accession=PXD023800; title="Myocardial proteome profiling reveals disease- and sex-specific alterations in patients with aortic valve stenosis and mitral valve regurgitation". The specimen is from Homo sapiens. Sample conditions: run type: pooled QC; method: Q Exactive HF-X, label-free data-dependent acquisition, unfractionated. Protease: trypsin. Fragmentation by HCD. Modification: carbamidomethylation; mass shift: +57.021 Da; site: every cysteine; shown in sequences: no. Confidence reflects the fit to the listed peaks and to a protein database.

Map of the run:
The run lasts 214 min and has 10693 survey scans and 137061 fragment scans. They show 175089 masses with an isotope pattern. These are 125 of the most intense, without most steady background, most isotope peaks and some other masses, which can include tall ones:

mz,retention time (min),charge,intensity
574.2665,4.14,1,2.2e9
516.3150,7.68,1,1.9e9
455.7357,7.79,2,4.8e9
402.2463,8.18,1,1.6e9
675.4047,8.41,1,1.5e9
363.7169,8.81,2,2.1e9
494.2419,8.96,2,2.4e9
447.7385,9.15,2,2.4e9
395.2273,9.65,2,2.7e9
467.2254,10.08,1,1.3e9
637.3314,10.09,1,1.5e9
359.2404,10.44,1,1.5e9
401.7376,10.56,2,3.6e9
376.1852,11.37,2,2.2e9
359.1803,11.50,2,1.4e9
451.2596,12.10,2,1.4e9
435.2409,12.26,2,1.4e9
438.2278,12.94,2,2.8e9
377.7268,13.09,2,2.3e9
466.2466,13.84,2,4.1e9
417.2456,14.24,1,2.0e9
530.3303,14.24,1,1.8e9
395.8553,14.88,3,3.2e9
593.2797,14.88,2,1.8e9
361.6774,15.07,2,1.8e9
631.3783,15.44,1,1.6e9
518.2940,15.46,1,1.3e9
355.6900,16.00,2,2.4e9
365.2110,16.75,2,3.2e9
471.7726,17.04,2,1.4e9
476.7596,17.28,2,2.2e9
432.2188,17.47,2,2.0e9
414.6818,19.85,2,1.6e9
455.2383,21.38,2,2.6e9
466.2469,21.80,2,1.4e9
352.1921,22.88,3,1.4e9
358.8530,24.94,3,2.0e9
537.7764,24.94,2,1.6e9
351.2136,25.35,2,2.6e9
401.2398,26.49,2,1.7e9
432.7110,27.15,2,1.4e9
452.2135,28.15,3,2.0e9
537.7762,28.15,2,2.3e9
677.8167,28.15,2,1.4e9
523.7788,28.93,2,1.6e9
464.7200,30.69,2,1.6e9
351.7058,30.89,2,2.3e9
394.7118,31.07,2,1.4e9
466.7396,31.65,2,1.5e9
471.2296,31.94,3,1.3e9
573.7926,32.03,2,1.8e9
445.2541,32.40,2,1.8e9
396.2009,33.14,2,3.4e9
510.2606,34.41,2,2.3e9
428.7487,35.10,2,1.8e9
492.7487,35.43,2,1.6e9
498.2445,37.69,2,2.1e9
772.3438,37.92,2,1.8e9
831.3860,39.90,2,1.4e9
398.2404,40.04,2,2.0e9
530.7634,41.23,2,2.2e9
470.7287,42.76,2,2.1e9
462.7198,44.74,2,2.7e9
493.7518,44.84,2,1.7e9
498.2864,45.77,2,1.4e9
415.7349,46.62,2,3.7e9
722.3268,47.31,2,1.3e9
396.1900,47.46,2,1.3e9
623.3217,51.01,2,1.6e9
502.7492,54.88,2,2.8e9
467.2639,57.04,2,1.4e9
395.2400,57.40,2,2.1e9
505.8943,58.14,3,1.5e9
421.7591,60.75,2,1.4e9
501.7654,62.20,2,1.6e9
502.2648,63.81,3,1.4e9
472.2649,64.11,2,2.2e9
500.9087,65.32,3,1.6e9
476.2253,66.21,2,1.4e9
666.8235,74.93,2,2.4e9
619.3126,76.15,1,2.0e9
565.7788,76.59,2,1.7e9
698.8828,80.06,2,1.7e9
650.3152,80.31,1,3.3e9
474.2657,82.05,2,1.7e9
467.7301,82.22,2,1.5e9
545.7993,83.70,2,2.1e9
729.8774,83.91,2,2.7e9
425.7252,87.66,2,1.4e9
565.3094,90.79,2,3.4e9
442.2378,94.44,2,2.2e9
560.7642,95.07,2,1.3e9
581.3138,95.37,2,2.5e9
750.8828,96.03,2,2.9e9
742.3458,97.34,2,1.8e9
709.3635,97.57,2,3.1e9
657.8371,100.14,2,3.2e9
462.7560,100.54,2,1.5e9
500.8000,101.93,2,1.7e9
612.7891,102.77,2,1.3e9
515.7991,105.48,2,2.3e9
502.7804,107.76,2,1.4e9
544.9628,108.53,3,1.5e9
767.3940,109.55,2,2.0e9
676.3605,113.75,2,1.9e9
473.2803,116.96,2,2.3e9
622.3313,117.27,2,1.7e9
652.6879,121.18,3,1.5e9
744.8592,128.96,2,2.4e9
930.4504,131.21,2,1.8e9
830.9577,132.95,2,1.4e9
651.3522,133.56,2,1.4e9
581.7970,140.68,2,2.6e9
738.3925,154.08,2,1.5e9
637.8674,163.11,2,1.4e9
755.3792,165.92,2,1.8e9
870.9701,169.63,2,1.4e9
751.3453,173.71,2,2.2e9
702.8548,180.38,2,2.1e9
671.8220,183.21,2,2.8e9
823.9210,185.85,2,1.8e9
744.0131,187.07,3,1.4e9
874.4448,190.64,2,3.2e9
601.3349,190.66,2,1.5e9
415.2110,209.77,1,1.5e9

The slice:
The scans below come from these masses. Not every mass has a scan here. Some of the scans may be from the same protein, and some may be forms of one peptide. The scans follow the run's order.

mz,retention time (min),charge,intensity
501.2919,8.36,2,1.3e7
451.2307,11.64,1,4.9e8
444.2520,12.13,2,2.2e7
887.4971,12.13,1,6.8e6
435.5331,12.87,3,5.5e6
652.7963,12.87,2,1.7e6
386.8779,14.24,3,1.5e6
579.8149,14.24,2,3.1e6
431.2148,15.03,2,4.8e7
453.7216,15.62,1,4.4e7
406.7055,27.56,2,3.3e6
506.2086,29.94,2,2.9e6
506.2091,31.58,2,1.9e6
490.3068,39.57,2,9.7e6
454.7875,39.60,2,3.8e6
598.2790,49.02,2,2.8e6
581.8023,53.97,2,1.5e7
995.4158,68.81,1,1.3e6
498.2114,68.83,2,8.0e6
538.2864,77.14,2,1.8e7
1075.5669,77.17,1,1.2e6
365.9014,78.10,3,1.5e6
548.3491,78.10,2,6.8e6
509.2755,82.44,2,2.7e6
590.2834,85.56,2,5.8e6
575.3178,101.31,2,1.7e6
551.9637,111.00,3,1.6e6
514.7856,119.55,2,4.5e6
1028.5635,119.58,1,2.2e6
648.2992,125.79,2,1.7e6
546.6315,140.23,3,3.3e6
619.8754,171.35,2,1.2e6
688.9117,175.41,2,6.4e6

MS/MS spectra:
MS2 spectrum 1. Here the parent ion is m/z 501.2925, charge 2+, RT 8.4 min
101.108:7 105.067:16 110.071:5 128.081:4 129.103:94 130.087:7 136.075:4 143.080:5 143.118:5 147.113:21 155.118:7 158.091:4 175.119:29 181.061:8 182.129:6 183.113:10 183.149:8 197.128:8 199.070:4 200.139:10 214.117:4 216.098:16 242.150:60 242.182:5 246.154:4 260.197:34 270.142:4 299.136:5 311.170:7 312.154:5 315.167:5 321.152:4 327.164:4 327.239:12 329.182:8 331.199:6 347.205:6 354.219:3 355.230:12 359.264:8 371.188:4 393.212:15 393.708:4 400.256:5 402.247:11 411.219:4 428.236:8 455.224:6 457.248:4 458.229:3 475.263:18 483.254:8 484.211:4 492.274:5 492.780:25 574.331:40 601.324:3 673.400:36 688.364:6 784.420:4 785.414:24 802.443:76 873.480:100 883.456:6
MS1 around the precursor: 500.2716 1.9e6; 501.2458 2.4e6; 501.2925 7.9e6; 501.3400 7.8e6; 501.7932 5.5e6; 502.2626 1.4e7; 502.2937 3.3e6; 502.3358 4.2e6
Potential peptides:
1) KAEVVQTAR: 99%
Fragment matches: a1 at 101.108 | y1-NH3 at 158.091 | y1 at 175.119 | b2-H2O at 182.129 | b2-NH3 at 183.113 | b2 at 200.139 | y2 at 246.154 | b3-H2O at 311.170 | b3-NH3 at 312.154 | b3 at 329.182 | y3 at 347.205 | y7-NH3++ at 393.212 | y8-H2O++ at 428.236 | y4-H2O at 457.248 | y4 at 475.263 | prec-NH3++ at 492.780 | y5 at 574.331 | y6 at 673.400 | y7-NH3 at 785.414 | y7 at 802.443 | y8 at 873.480

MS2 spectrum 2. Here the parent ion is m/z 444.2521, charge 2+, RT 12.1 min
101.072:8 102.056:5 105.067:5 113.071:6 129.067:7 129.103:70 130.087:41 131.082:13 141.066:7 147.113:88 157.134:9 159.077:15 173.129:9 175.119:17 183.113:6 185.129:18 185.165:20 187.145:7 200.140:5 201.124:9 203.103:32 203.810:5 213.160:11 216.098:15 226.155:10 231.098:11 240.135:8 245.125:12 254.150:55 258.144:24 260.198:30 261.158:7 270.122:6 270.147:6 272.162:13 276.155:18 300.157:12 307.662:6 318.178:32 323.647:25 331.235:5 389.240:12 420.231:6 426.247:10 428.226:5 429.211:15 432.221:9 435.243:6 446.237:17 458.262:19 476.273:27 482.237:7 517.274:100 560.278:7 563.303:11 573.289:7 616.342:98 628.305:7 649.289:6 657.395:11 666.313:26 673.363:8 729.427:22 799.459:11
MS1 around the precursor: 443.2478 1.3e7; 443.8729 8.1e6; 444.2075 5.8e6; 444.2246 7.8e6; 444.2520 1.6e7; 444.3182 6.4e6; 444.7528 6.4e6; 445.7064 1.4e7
Potential peptides:
1) GTIVAQGGGK: 99%
Fragment matches: imm Q at 101.072 | y1-H2O at 129.103 | y1-NH3 at 130.087 | a2 at 131.082 | b2-H2O at 141.066 | y1 at 147.113 | b2 at 159.077 | int. IV-CO at 185.165 | int. IV at 213.160 | b3-H2O at 254.150 | y3 at 261.158 | b3 at 272.162 | y4 at 318.178 | y5-NH3 at 429.211 | prec-H2O++ at 435.243 | y5 at 446.237 | y6 at 517.274 | y7 at 616.342 | y8 at 729.427

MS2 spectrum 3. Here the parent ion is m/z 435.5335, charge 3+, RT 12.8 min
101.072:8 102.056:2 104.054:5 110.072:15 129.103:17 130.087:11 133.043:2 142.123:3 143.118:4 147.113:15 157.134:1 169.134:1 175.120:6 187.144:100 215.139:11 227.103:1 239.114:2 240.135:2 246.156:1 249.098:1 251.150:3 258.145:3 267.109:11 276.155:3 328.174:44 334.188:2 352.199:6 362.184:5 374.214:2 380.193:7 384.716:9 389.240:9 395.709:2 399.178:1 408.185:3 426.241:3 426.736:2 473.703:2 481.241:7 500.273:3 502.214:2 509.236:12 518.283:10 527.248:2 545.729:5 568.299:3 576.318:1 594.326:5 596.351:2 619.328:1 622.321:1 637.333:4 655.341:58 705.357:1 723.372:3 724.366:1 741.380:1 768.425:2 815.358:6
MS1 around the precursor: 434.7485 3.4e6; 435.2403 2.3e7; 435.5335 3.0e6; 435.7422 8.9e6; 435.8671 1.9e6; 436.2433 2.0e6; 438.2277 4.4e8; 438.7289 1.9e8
Potential peptides:
1) TLSGMCSGHQAR: 99%
Fragment matches: imm Q at 101.072 | imm M at 104.054 | imm H at 110.072 | imm C(cam) at 133.043 | y1 at 175.120 | a2 at 187.144 | b2 at 215.139 | int. LSG-H2O at 240.135 | y2 at 246.156 | int. LSG at 258.145 | y3 at 374.214 | y7-H2O++ at 399.178 | y7++ at 408.185 | y8++ at 473.703 | y9++ at 502.214 | y10++ at 545.729 | y5 at 568.299 | y7 at 815.358
Probable second peptide in the scan: TIHELEK (2+), giving y1 at 147.113 | y2 at 276.155 | b3 at 352.199 | y3 at 389.240 | b4 at 481.241 | y4 at 518.283 | b5 at 594.326 | y5 at 655.341 | b6 at 723.372 | y6 at 768.425

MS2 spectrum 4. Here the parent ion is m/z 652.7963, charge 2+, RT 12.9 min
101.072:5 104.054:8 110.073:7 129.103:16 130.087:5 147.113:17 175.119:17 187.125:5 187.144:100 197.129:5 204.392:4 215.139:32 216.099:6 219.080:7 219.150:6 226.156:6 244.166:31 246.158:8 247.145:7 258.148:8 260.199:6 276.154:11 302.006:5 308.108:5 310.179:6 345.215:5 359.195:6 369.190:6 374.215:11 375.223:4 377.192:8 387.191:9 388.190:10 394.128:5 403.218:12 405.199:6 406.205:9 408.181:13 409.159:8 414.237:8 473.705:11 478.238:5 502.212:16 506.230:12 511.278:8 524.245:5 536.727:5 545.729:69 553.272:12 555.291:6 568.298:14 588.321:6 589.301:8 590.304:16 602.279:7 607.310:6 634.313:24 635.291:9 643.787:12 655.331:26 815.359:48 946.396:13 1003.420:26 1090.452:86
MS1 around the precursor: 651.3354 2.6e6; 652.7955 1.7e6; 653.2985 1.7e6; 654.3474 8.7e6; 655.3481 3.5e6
The same neutral mass as scan 3, in a different charge state and at about the same time. Recurring here: that scan's y2, y3, y5, y7, y7++, y8++, y9++ and y10++.
Potential peptides:
1) TLSGMCSGHQAR: 99%
Fragment matches: imm Q at 101.072 | imm M at 104.054 | imm H at 110.073 | y1 at 175.119 | a2 at 187.144 | b2-H2O at 197.129 | b2 at 215.139 | y2 at 246.158 | int. LSG at 258.148 | b4 at 359.195 | y3 at 374.215 | y7++ at 408.181 | y8++ at 473.705 | y9++ at 502.212 | y4 at 511.278 | y10-H2O++ at 536.727 | y10++ at 545.729 | y5 at 568.298 | y11++ at 602.279 | prec-H2O++ at 643.787 | y6 at 655.331 | y7 at 815.359 | y8 at 946.396 | y9 at 1003.420 | y10 at 1090.452

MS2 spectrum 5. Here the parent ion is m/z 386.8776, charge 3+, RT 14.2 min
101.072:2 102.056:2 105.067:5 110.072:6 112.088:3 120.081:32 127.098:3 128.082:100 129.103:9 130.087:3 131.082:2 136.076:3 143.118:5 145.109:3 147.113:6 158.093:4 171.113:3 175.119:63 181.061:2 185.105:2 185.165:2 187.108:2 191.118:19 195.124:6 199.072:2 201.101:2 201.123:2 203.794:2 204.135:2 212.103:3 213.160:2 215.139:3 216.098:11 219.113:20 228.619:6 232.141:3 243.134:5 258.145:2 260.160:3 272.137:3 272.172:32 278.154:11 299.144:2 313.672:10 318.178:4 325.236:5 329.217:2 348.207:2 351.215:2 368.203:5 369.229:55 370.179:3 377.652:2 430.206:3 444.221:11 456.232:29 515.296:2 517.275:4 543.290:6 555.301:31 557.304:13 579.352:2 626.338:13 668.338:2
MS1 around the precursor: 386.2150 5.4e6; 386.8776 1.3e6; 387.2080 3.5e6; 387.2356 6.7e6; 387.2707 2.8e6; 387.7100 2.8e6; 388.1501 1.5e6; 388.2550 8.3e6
Relative to scan 2, the neutral mass is about 271.12 Da heavier. Recurring here: that scan's y1, y4 and y6. Shifted by that mass: scan 2's b2 to 430.206 (b4 here), b3 to 543.290 (b5 here).
Potential peptides:
1) DRGTIVAQGGGK: 90%
Fragment matches: imm Q at 101.072 | imm R-NH3 at 112.088 | y1-H2O at 129.103 | y1-NH3 at 130.087 | y3++ at 131.082 | y1 at 147.113 | y2-NH3 at 187.108 | y2 at 204.135 | b2 at 272.137 | y4 at 318.178 | b4 at 430.206 | a5 at 515.296 | y6 at 517.275 | b5 at 543.290

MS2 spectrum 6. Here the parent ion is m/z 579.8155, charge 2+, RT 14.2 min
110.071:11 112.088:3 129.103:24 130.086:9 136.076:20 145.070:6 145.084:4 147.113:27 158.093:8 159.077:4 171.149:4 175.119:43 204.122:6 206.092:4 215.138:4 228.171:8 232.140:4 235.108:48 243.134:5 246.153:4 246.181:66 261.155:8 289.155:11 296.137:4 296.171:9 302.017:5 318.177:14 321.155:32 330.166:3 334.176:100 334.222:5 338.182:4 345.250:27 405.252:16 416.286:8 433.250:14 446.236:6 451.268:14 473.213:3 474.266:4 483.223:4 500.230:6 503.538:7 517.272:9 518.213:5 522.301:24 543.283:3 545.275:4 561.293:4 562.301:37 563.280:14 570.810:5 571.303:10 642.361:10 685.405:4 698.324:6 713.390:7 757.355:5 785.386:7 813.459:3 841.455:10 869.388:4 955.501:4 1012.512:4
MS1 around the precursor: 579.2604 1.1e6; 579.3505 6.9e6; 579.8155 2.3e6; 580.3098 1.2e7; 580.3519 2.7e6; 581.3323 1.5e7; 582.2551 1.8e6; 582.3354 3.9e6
Same neutral mass as scan 5, at another charge and at about the same time. Shared peaks include scan 5's b5, y1, y4 and y6.
Potential peptides:
1) DRGTIVAQGGGK: 99%
Fragment matches: imm R-NH3 at 112.088 | y1-H2O at 129.103 | y1-NH3 at 130.086 | y1 at 147.113 | y3 at 261.155 | y4 at 318.177 | y5 at 446.236 | y6 at 517.272 | y11++ at 522.301 | b5 at 543.283 | prec-H2O++ at 570.810 | prec-NH3++ at 571.303 | b6 at 642.361 | b7 at 713.390 | y9-NH3 at 813.459 | b8 at 841.455 | b10 at 955.501 | b11 at 1012.512

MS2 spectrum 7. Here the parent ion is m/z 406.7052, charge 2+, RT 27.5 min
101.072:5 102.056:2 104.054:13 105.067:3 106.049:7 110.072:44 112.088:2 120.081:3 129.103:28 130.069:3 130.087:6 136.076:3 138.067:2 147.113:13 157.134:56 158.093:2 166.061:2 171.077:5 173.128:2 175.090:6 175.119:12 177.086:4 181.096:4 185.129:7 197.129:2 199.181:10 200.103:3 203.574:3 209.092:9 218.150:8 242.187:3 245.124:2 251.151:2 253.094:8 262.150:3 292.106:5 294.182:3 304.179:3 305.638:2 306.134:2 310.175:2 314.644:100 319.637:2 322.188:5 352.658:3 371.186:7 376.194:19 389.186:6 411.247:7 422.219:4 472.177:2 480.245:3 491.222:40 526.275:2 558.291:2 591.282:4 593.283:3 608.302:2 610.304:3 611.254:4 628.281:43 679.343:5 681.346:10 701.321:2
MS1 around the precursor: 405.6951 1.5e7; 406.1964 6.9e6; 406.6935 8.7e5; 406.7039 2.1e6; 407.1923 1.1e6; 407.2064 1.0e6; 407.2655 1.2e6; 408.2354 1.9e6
Potential peptides:
1) AIHDNSR: 99%
Fragment matches: imm H at 110.072 | imm R-NH3 at 112.088 | a2 at 157.134 | y1-NH3 at 158.093 | y1 at 175.119 | b2 at 185.129 | y2-NH3 at 245.124 | int. IH at 251.151 | int. HD at 253.094 | y2 at 262.150 | b3-H2O at 304.179 | y5-H2O++ at 305.638 | y5-NH3++ at 306.134 | y5++ at 314.644 | b3 at 322.188 | y6++ at 371.186 | y3 at 376.194 | y4 at 491.222 | y5-NH3 at 611.254 | y5 at 628.281

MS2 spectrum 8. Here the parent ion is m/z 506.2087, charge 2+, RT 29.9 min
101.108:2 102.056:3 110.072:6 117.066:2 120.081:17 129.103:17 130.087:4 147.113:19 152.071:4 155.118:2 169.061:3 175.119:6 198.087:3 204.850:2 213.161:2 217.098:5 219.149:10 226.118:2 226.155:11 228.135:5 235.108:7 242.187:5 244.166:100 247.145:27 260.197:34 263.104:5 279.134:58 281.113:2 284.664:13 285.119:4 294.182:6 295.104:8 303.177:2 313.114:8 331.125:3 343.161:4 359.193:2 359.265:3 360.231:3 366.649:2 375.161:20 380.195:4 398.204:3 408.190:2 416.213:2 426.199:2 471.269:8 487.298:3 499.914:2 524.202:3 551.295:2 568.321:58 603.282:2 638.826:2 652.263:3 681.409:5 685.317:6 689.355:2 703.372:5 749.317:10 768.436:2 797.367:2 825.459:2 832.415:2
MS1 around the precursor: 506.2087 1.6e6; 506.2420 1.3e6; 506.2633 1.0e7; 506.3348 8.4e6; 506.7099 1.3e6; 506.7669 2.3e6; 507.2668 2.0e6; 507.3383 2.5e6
Potential peptides:
1) FDPQDM(+15.99)DK: 99%
Fragment matches: imm K at 101.108 | imm F at 120.081 | y1-H2O at 129.103 | y1-NH3 at 130.087 | y1 at 147.113 | a2 at 235.108 | b2 at 263.104 | y6-CH4SO++ at 343.161 | y6-NH3++ at 366.649 | y6++ at 375.161 | y4 at 524.202 | y5 at 652.263 | y6-CH4SO at 685.317 | y6 at 749.317
Probable second peptide in the scan: EGGSLPPQAR (2+), giving y1 at 175.119 | b4 at 331.125 | y4 at 471.269 | y5 at 568.321 | y6 at 681.409 | y7 at 768.436 | y8 at 825.459

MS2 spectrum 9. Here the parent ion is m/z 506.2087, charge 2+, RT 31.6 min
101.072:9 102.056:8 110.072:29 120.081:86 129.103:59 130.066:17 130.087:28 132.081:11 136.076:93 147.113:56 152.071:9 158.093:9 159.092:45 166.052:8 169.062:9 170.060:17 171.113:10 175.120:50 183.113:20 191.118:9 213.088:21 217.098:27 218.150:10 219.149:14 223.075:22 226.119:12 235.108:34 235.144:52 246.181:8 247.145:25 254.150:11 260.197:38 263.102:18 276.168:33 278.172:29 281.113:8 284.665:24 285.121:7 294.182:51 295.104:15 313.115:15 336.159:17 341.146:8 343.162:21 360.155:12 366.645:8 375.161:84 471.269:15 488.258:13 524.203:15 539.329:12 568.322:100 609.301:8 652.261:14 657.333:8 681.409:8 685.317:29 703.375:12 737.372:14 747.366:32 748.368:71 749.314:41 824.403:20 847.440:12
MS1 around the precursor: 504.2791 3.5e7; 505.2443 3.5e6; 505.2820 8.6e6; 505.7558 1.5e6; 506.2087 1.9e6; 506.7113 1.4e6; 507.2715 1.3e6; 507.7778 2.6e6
The same precursor as scan 8, but 2 min later. The peaks in common include scan 8's b2, y1, y4, y5, y6 and y6++.
Potential peptides:
1) FDPQDM(+15.99)DK: 95%
Fragment matches: imm Q at 101.072 | imm F at 120.081 | y1-H2O at 129.103 | y1-NH3 at 130.087 | y1 at 147.113 | a2 at 235.108 | b2 at 263.102 | int. DPQ at 341.146 | y6-CH4SO++ at 343.162 | b3 at 360.155 | y6-NH3++ at 366.645 | y6++ at 375.161 | y4 at 524.203 | y5 at 652.261 | y6-CH4SO at 685.317 | y6 at 749.314

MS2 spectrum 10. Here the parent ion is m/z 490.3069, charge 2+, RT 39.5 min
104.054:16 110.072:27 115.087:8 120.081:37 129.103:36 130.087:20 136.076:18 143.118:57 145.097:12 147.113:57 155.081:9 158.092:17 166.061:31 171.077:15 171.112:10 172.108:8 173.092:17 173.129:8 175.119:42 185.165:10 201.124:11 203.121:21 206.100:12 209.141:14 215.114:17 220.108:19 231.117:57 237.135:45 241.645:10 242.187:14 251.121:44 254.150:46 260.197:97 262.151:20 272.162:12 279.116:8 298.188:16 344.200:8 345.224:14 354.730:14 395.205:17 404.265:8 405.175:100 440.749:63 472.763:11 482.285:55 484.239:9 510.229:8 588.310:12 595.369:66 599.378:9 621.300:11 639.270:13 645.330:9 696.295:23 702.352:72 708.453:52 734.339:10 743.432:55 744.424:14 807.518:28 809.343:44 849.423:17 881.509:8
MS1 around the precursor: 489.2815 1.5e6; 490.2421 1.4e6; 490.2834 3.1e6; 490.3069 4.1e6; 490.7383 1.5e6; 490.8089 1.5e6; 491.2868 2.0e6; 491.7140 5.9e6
Potential peptides:
1) ATVILHAVR: 99%
Fragment matches: imm H at 110.072 | a2 at 145.097 | b2-H2O at 155.081 | y1-NH3 at 158.092 | b2 at 173.092 | y1 at 175.119 | y4++ at 241.645 | b3-H2O at 254.150 | b3 at 272.162 | y5++ at 298.188 | y3 at 345.224 | y6++ at 354.730 | y7++ at 404.265 | y4 at 482.285 | y5 at 595.369 | y6 at 708.453 | y7 at 807.518

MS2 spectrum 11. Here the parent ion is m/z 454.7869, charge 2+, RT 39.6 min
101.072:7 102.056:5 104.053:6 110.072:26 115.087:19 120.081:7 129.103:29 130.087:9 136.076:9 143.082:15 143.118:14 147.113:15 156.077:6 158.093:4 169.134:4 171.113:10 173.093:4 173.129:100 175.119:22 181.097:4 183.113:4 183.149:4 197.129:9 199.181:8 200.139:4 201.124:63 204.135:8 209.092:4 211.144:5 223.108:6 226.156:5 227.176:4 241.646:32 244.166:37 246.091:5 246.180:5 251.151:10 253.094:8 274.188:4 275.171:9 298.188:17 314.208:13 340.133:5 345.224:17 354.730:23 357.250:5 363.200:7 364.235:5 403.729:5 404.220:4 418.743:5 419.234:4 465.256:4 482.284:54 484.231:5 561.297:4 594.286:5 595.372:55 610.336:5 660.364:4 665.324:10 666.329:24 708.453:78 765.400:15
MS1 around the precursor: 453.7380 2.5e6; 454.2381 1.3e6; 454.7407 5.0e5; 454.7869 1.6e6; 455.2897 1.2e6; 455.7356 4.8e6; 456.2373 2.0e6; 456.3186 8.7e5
Relative to scan 10, the neutral mass is about 71.04 Da lighter. The two peak together, so the shorter may have broken off the longer in the ion source. Shared peaks include that scan's y1, y3, y4, y4++, y5, y5++, y6 and y6++. Shifted by that mass: scan 10's b3 to 201.124 (b2 here).
Potential peptides:
1) TVILHAVR: 99%
Fragment matches: imm H at 110.072 | int. AV-CO at 143.118 | y1-NH3 at 158.093 | int. AV at 171.113 | a2 at 173.129 | y1 at 175.119 | b2-H2O at 183.113 | int. IL-CO at 199.181 | b2 at 201.124 | int. IL at 227.176 | y4++ at 241.646 | int. LH at 251.151 | y2 at 274.188 | y5++ at 298.188 | b3 at 314.208 | y3 at 345.224 | y6++ at 354.730 | int. ILH at 364.235 | y4-NH3 at 465.256 | y4 at 482.284 | y5 at 595.372 | y6 at 708.453

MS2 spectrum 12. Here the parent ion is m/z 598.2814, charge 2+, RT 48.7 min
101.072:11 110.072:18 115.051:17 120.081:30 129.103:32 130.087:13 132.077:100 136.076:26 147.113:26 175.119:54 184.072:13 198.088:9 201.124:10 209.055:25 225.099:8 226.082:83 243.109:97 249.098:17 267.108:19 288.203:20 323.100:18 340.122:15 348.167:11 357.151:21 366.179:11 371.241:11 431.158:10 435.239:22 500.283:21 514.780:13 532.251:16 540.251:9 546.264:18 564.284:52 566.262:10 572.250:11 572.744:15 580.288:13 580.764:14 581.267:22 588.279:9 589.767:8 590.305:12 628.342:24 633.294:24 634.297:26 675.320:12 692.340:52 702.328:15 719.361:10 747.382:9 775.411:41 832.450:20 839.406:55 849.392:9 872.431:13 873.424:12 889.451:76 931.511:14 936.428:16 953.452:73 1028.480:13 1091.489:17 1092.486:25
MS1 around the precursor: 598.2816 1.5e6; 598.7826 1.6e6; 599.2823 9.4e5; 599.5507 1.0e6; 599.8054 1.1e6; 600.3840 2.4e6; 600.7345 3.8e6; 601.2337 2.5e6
Potential peptides:
1) NQNFQEM(+15.99)LR: 99%
Fragment matches: imm Q at 101.072 | imm F at 120.081 | y1 at 175.119 | b2-H2O at 225.099 | b2-NH3 at 226.082 | b2 at 243.109 | y2 at 288.203 | b3-NH3 at 340.122 | b3 at 357.151 | y3-CH4SO at 371.241 | y3 at 435.239 | y4-CH4SO at 500.283 | y8-H2O++ at 532.251 | y4 at 564.284 | prec-NH3++ at 589.767 | y5-CH4SO at 628.342 | y5-NH3 at 675.320 | y5 at 692.340 | y6-CH4SO at 775.411 | y6 at 839.406 | y7-CH4SO at 889.451 | y7-NH3 at 936.428 | y7 at 953.452

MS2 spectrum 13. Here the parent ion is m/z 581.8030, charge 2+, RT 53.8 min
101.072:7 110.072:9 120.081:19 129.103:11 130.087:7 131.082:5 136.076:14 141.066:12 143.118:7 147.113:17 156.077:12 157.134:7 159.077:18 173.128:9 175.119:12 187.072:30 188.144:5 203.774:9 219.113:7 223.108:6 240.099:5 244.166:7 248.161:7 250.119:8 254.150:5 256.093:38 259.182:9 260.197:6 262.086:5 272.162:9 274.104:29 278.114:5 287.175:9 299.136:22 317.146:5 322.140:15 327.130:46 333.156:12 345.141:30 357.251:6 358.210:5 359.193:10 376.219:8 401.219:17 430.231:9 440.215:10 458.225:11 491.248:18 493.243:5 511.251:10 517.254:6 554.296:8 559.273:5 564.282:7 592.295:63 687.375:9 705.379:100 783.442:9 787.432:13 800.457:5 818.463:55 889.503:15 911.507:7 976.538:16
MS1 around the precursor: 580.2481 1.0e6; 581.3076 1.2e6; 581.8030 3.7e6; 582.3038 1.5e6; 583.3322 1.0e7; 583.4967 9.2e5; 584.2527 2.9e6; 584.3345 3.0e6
Potential peptides:
1) ADSAILTDQTK: 99%
Fragment matches: imm Q at 101.072 | y1-H2O at 129.103 | y1-NH3 at 130.087 | y1 at 147.113 | a2 at 159.077 | b2 at 187.072 | y2 at 248.161 | int. SAI-H2O at 254.150 | b3-H2O at 256.093 | int. SAI at 272.162 | b3 at 274.104 | a4 at 317.146 | b4-H2O at 327.130 | b4 at 345.141 | y3-H2O at 358.210 | y3-NH3 at 359.193 | y3 at 376.219 | y7-NH3++ at 401.219 | a5 at 430.231 | b5-H2O at 440.215 | b5 at 458.225 | y4 at 491.248 | y5 at 592.295 | y6-H2O at 687.375 | y6 at 705.379 | y7-H2O at 800.457 | y7 at 818.463 | y8 at 889.503 | y9 at 976.538

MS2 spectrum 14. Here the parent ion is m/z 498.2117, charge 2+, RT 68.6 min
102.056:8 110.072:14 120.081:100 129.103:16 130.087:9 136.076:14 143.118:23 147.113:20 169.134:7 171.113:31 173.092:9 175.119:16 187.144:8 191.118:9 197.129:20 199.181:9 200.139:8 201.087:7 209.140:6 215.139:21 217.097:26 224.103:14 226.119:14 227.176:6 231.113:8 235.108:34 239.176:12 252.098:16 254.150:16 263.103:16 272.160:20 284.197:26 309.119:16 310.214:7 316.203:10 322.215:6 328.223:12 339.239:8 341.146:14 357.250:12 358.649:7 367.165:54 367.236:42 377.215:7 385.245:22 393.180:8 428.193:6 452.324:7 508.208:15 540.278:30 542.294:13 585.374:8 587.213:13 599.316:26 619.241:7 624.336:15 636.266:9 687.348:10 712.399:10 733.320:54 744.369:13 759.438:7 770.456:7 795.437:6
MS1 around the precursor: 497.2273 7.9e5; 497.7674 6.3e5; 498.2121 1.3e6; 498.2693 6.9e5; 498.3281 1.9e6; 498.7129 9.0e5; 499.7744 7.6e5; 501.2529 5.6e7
Against scan 8, this peptide measures about 15.99 Da lighter. Recurring here: that scan's b2 and y1. Moved by the same mass, divided by the ion's charge: that scan's y4 to 508.208, y5 to 636.266, y6 to 733.320, y6++ to 367.165.
Potential peptides:
1) FDPQDMDK: 99%
Fragment matches: imm F at 120.081 | y1-H2O at 129.103 | y1-NH3 at 130.087 | y1 at 147.113 | a2 at 235.108 | b2 at 263.103 | int. DPQ at 341.146 | y6-NH3++ at 358.649 | y6++ at 367.165 | y3 at 393.180 | y4 at 508.208 | int. PQDMD at 587.213 | y5-NH3 at 619.241 | y5 at 636.266 | y6 at 733.320

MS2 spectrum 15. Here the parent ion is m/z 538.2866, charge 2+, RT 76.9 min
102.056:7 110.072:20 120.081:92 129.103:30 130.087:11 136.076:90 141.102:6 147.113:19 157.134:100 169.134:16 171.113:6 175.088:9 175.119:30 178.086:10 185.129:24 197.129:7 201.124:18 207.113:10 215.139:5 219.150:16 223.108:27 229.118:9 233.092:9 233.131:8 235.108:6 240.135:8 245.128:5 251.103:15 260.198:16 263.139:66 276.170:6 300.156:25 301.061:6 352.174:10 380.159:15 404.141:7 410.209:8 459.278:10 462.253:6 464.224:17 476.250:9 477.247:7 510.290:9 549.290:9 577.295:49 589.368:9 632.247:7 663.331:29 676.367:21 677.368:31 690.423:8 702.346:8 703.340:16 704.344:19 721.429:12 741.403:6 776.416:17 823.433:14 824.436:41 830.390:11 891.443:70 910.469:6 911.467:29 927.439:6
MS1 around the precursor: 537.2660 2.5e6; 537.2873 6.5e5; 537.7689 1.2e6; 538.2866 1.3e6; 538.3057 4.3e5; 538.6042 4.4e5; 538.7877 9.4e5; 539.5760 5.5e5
Potential peptides:
1) AIDINSSDIK: 99%
Fragment matches: y1-H2O at 129.103 | y1-NH3 at 130.087 | y1 at 147.113 | a2 at 157.134 | b2 at 185.129 | y2 at 260.198 | b3 at 300.156 | int. NSSD at 404.141 | y4 at 462.253 | y5 at 549.290 | y6 at 663.331 | y7 at 776.416 | y8 at 891.443

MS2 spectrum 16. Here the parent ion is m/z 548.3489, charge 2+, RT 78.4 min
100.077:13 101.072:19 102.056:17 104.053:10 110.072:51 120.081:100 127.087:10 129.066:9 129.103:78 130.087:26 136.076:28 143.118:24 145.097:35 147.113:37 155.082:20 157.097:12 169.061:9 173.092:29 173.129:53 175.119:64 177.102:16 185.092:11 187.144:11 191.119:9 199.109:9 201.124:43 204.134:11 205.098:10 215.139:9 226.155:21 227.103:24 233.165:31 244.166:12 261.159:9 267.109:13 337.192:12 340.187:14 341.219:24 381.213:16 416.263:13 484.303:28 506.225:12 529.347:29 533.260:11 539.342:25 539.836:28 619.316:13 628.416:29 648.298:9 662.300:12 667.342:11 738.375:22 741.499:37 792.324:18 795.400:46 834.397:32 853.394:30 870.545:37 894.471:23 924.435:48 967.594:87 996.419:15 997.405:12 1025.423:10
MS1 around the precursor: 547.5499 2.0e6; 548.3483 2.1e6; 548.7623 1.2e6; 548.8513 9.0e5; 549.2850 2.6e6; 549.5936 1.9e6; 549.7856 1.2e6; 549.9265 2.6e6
Potential peptides:
1) KPELVLAAVR: 99%
Fragment matches: imm E at 102.056 | y1 at 175.119 | b2 at 226.155 | b3-H2O at 337.192 | int. PEL at 340.187 | y4 at 416.263 | y9++ at 484.303 | y5 at 529.347 | prec-H2O++ at 539.342 | prec-NH3++ at 539.836 | y6 at 628.416 | y7 at 741.499 | y8 at 870.545 | y9 at 967.594

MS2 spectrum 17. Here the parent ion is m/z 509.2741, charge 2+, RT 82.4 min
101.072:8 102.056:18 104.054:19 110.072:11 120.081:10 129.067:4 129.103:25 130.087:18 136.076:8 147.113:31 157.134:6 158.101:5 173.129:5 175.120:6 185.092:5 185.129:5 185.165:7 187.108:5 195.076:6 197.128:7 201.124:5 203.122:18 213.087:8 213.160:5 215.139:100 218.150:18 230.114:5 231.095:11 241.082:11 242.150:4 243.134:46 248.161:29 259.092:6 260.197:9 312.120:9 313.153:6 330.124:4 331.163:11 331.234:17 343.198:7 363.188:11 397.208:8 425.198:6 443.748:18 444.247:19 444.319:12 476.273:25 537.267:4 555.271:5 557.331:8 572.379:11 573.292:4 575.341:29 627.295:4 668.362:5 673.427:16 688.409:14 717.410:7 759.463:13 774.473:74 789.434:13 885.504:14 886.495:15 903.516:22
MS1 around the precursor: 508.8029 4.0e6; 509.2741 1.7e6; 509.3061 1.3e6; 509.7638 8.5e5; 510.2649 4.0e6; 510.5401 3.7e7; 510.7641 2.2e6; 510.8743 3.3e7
Potential peptides:
1) EEALVLDTK: 90%
Fragment matches: a1 at 102.056 | y1-H2O at 129.103 | y1-NH3 at 130.087 | y1 at 147.113 | a2 at 231.095 | b2-H2O at 241.082 | y2 at 248.161 | b2 at 259.092 | b3-H2O at 312.120 | y3 at 363.188 | y4 at 476.273 | y5-H2O at 557.331 | y5 at 575.341 | y7 at 759.463
Probable second peptide in the scan: LETTQLLAK (2+), giving y2 at 218.150 | b2 at 243.134 | y3 at 331.234 | y4 at 444.319 | y5 at 572.379 | b5 at 573.292 | y6 at 673.427 | y7 at 774.473 | y8 at 903.516

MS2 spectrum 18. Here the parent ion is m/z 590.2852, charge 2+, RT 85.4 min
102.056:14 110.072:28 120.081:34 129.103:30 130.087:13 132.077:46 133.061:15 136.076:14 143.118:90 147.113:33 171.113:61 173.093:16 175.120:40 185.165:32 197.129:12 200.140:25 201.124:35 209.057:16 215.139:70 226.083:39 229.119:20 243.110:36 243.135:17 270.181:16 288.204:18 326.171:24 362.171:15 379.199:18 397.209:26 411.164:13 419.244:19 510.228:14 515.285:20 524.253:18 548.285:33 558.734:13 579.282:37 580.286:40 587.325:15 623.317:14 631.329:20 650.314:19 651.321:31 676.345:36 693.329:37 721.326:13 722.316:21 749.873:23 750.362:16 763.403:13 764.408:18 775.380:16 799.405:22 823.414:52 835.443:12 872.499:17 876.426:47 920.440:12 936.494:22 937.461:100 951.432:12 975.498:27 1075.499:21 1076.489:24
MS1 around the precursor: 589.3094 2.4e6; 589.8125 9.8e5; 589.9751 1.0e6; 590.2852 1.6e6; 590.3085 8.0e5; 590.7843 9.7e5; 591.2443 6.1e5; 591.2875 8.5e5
Relative to scan 12, this peptide measures about 15.99 Da lighter. Recurring here: that scan's b2, y1 and y2. Moved by the same mass: that scan's y3 to 419.244, y4 to 548.285, y5 to 676.345, y6 to 823.414, y7 to 937.461.
Potential peptides:
1) NQNFQEMLR: 99%
Fragment matches: imm E at 102.056 | imm F at 120.081 | y1 at 175.120 | b2-NH3 at 226.083 | b2 at 243.110 | y2 at 288.204 | y3 at 419.244 | y8-H2O++ at 524.253 | y4 at 548.285 | y5 at 676.345 | y6 at 823.414 | y7-NH3 at 920.440 | y7 at 937.461

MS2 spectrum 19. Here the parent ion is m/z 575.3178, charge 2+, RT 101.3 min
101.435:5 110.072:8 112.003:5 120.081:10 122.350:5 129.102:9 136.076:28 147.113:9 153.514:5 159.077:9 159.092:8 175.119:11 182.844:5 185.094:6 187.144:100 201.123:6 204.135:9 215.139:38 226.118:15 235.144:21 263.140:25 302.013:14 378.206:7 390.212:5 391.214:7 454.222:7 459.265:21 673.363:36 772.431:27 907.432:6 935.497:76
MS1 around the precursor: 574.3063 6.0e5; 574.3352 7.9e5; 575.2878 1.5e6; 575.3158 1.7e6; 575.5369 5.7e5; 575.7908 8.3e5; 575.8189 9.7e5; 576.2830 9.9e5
Potential peptides:
1) TIYVVDNGLR: 99%
Fragment matches: imm Y at 136.076 | y1 at 175.119 | a2 at 187.144 | b2 at 215.139 | int. YV-CO at 235.144 | int. YV at 263.140 | b3 at 378.206 | y4 at 459.265 | y6 at 673.363 | y7 at 772.431 | y8 at 935.497

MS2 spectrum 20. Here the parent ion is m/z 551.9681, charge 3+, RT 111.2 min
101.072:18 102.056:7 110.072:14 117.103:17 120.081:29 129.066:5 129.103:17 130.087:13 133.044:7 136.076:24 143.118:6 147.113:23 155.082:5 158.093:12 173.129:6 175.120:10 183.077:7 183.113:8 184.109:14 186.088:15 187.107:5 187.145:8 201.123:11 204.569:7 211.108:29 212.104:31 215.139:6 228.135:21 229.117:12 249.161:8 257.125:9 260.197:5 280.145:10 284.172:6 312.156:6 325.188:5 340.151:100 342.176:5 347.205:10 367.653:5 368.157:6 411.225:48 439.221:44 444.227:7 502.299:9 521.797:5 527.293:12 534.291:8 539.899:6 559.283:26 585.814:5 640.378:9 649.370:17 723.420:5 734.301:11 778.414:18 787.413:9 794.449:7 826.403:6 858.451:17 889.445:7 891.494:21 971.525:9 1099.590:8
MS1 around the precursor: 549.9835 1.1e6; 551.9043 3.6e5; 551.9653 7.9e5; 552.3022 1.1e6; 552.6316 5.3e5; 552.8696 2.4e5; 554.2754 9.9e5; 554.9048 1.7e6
Potential peptides:
1) VQNAAAGALAM(+15.99)LTAAHK: 90%
Fragment matches: imm Q at 101.072 | imm H at 110.072 | y1-H2O at 129.103 | y1-NH3 at 130.087 | y1 at 147.113 | b2-NH3 at 211.108 | b2 at 228.135 | int. NAA at 257.125 | y2 at 284.172 | b3 at 342.176 | y10++ at 521.797 | y5 at 527.293 | y12++ at 585.814 | y6 at 640.378 | y7-CH4SO at 723.420 | b9-H2O at 778.414 | y7 at 787.413 | y8-CH4SO at 794.449 | y8 at 858.451 | y9 at 971.525 | y11 at 1099.590

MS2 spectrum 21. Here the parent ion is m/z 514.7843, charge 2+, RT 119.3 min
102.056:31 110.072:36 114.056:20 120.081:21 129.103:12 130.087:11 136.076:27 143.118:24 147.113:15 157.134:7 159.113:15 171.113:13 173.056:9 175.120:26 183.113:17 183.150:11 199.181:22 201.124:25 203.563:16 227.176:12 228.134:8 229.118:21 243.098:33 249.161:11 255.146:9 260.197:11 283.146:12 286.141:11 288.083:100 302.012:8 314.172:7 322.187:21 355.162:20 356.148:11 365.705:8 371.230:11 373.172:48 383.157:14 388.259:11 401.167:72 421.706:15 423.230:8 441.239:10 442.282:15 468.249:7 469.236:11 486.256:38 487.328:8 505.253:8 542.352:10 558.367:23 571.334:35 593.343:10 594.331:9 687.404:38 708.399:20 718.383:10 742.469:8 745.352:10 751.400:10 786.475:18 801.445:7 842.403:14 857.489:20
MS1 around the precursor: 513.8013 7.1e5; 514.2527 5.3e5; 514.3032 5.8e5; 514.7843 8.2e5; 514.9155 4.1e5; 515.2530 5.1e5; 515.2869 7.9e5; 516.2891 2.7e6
Potential peptides:
1) (+42.01)-AEVEAVQLK: 99%
Fragment matches: imm E at 102.056 | b1 at 114.056 | y1-H2O at 129.103 | y1-NH3 at 130.087 | y1 at 147.113 | b2 at 243.098 | y2 at 260.197 | a3 at 314.172 | y3-NH3 at 371.230 | y3 at 388.259 | y4 at 487.328 | y5 at 558.367 | y6 at 687.404 | y7 at 786.475

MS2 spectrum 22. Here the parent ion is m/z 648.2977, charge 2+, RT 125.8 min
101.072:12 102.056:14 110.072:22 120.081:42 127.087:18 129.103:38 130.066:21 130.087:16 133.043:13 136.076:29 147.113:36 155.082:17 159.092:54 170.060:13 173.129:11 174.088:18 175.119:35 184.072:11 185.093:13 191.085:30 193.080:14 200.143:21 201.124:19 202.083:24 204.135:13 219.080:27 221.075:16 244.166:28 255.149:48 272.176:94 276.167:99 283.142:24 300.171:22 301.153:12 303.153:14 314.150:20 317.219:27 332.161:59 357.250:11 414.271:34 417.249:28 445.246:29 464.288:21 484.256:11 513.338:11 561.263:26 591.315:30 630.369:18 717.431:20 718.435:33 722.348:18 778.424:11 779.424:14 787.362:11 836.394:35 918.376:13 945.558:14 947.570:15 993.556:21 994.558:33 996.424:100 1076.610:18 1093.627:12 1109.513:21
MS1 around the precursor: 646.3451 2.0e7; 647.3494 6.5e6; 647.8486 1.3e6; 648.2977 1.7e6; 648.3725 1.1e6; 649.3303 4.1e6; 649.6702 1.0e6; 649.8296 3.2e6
Potential peptides:
1) WLCNMSIDTR: 99%
Fragment matches: imm C(cam) at 133.043 | imm W at 159.092 | y1 at 175.119 | a2 at 272.176 | y2 at 276.167 | b2 at 300.171 | y5 at 591.315 | y6 at 722.348 | y7 at 836.394 | y8 at 996.424 | y9 at 1109.513

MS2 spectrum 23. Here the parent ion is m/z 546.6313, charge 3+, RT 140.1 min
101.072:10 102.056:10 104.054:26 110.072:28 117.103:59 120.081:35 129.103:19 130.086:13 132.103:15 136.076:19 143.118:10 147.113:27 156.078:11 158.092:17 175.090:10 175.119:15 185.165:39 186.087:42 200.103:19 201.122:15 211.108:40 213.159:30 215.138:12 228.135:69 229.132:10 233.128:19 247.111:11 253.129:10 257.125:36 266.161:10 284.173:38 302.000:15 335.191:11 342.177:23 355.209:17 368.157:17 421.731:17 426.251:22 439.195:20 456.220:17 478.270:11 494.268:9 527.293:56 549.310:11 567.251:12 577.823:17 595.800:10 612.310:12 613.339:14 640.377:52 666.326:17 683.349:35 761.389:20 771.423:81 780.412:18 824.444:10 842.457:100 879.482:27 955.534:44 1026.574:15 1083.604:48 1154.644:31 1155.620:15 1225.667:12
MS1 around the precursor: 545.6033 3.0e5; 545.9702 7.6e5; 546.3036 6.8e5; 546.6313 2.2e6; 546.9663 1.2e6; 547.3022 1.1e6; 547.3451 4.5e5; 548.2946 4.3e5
Relative to scan 20, this peptide measures about 16.01 Da lighter. The peaks in common include that scan's b2, b3, y1, y2, y5 and y6. Moved by the same mass, divided by the ion's charge: scan 20's y8 to 842.457, y9 to 955.534, y11 to 1083.604, y12++ to 577.823.
Potential peptides:
1) VQNAAAGALAMLTAAHK: 99%
Fragment matches: imm Q at 101.072 | imm M at 104.054 | imm H at 110.072 | y1-H2O at 129.103 | y1-NH3 at 130.086 | y1 at 147.113 | int. NA-CO at 158.092 | int. NA at 186.087 | int. AAG at 200.103 | b2-NH3 at 211.108 | int. LT at 215.138 | b2 at 228.135 | int. NAA at 257.125 | y2-H2O at 266.161 | y2 at 284.173 | b3 at 342.177 | y3 at 355.209 | y8++ at 421.731 | y4 at 426.251 | y9++ at 478.270 | y5 at 527.293 | y12++ at 577.823 | b7 at 612.310 | y13++ at 613.339 | y6 at 640.377 | b8-NH3 at 666.326 | b8 at 683.349 | y16-NH3++ at 761.389 | y7 at 771.423 | y8-H2O at 824.444 | y8 at 842.457 | y9 at 955.534 | y10 at 1026.574 | y11 at 1083.604 | y12 at 1154.644 | y13 at 1225.667

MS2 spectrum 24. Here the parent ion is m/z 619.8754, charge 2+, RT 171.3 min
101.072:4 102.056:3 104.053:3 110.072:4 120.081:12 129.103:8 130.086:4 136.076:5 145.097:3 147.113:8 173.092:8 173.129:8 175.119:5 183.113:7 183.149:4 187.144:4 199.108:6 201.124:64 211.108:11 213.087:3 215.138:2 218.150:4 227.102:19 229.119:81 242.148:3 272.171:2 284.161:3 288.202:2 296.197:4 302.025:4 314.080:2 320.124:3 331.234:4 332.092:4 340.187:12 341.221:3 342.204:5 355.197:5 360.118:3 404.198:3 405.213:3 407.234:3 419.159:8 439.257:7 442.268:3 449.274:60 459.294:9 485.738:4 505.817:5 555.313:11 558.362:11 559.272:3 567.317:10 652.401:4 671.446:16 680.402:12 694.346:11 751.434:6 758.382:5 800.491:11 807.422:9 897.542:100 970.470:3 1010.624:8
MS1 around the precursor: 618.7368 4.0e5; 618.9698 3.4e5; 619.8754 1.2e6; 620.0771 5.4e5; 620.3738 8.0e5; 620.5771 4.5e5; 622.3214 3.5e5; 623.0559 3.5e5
Potential peptides:
1) EVIPELVQLAK: 99%
Fragment matches: imm Q at 101.072 | a1 at 102.056 | y1-H2O at 129.103 | y1-NH3 at 130.086 | y1 at 147.113 | int. PE-CO at 199.108 | a2 at 201.124 | b2-H2O at 211.108 | y2 at 218.150 | int. PE at 227.102 | b2 at 229.119 | int. QL at 242.148 | y3 at 331.234 | int. IPE at 340.187 | int. LVQ at 341.221 | b3 at 342.204 | b4 at 439.257 | y4-NH3 at 442.268 | y8++ at 449.274 | y4 at 459.294 | y9++ at 505.817 | y5 at 558.362 | int. PELVQ at 567.317 | y6 at 671.446 | int. PELVQL at 680.402 | y7 at 800.491 | y8 at 897.542 | y9 at 1010.624

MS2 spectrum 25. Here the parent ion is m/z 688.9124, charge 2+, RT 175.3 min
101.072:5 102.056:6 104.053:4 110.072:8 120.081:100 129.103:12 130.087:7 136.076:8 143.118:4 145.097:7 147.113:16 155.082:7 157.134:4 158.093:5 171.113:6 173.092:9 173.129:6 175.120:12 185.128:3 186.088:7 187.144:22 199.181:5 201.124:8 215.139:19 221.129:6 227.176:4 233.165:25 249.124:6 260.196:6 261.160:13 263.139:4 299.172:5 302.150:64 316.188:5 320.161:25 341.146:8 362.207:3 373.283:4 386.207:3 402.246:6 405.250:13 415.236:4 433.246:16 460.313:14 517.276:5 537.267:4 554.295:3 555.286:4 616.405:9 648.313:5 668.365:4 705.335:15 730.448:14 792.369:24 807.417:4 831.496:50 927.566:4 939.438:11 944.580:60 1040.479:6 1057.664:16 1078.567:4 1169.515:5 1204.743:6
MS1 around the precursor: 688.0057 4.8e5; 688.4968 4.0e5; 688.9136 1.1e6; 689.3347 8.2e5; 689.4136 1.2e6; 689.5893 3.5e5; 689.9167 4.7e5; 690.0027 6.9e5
Potential peptides:
1) ATFIITNGVSLLK: 99%
Fragment matches: imm F at 120.081 | y1-H2O at 129.103 | y1-NH3 at 130.087 | a2 at 145.097 | y1 at 147.113 | b2-H2O at 155.082 | b2 at 173.092 | int. SL-CO at 173.129 | int. IT-CO at 187.144 | int. II-CO at 199.181 | int. SL at 201.124 | int. IT at 215.139 | int. TF-CO at 221.129 | int. II at 227.176 | int. FI-CO at 233.165 | int. TF at 249.124 | y2 at 260.196 | int. FI at 261.160 | b3-H2O at 302.150 | b3 at 320.161 | int. TFI at 362.207 | y3 at 373.283 | int. ITNG at 386.207 | a4 at 405.250 | b4-H2O at 415.236 | b4 at 433.246 | y4 at 460.313 | y6 at 616.405 | y7 at 730.448 | y8 at 831.496 | y9 at 944.580 | y10 at 1057.664 | y11 at 1204.743

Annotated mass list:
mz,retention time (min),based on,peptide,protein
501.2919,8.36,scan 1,KAEVVQTAR,UNC45B
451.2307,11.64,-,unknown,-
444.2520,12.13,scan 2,GTIVAQGGGK,UNC45B
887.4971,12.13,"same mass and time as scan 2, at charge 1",GTIVAQGGGK,UNC45B
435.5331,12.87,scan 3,TLSGMCSGHQAR,UNC45B
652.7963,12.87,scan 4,TLSGMCSGHQAR,UNC45B
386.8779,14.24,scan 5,DRGTIVAQGGGK,UNC45B
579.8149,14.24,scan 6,DRGTIVAQGGGK,UNC45B
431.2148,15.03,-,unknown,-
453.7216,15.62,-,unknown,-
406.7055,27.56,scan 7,AIHDNSR,UNC45B
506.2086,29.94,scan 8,FDPQDM(+15.99)DK,UNC45B
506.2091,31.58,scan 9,FDPQDM(+15.99)DK,UNC45B
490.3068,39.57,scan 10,ATVILHAVR,UNC45B
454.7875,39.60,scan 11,TVILHAVR,UNC45B
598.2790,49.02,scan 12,NQNFQEM(+15.99)LR,UNC45B
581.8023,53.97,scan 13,ADSAILTDQTK,UNC45B
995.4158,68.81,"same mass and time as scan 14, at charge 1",FDPQDMDK,UNC45B
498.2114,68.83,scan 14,FDPQDMDK,UNC45B
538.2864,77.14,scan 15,AIDINSSDIK,UNC45B
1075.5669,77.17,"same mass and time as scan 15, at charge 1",AIDINSSDIK,UNC45B
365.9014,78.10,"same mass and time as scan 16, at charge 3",KPELVLAAVR,UNC45B
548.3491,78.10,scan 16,KPELVLAAVR,UNC45B
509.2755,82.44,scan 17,EEALVLDTK,UNC45B
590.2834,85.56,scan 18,NQNFQEMLR,UNC45B
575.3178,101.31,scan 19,TIYVVDNGLR,UNC45B
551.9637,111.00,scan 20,VQNAAAGALAM(+15.99)LTAAHK,UNC45B
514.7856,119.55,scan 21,(+42.01)-AEVEAVQLK,UNC45B
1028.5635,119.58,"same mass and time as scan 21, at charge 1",(+42.01)-AEVEAVQLK,UNC45B
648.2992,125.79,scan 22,WLCNMSIDTR,UNC45B
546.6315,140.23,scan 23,VQNAAAGALAMLTAAHK,UNC45B
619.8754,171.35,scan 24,EVIPELVQLAK,UNC45B
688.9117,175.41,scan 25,ATFIITNGVSLLK,UNC45B

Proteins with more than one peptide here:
- Scans 1, 2, 3, 4, 5, 6, 7, 8, 9, 10, 11, 12, 13, 14, 15, 16, 17, 18, 19, 20, 21, 22, 23, 24 and 25: 19 peptides of Protein unc-45 homolog B (UNC45B, Q8IWX7). These scans cover residues 2-10, 69-78, 110-118, 192-222, 264-272, 313-329, 387-394, 455-467, 517-526, 590-600, 640-650, 666-677, 820-836 and 907-915 of its 931 residues.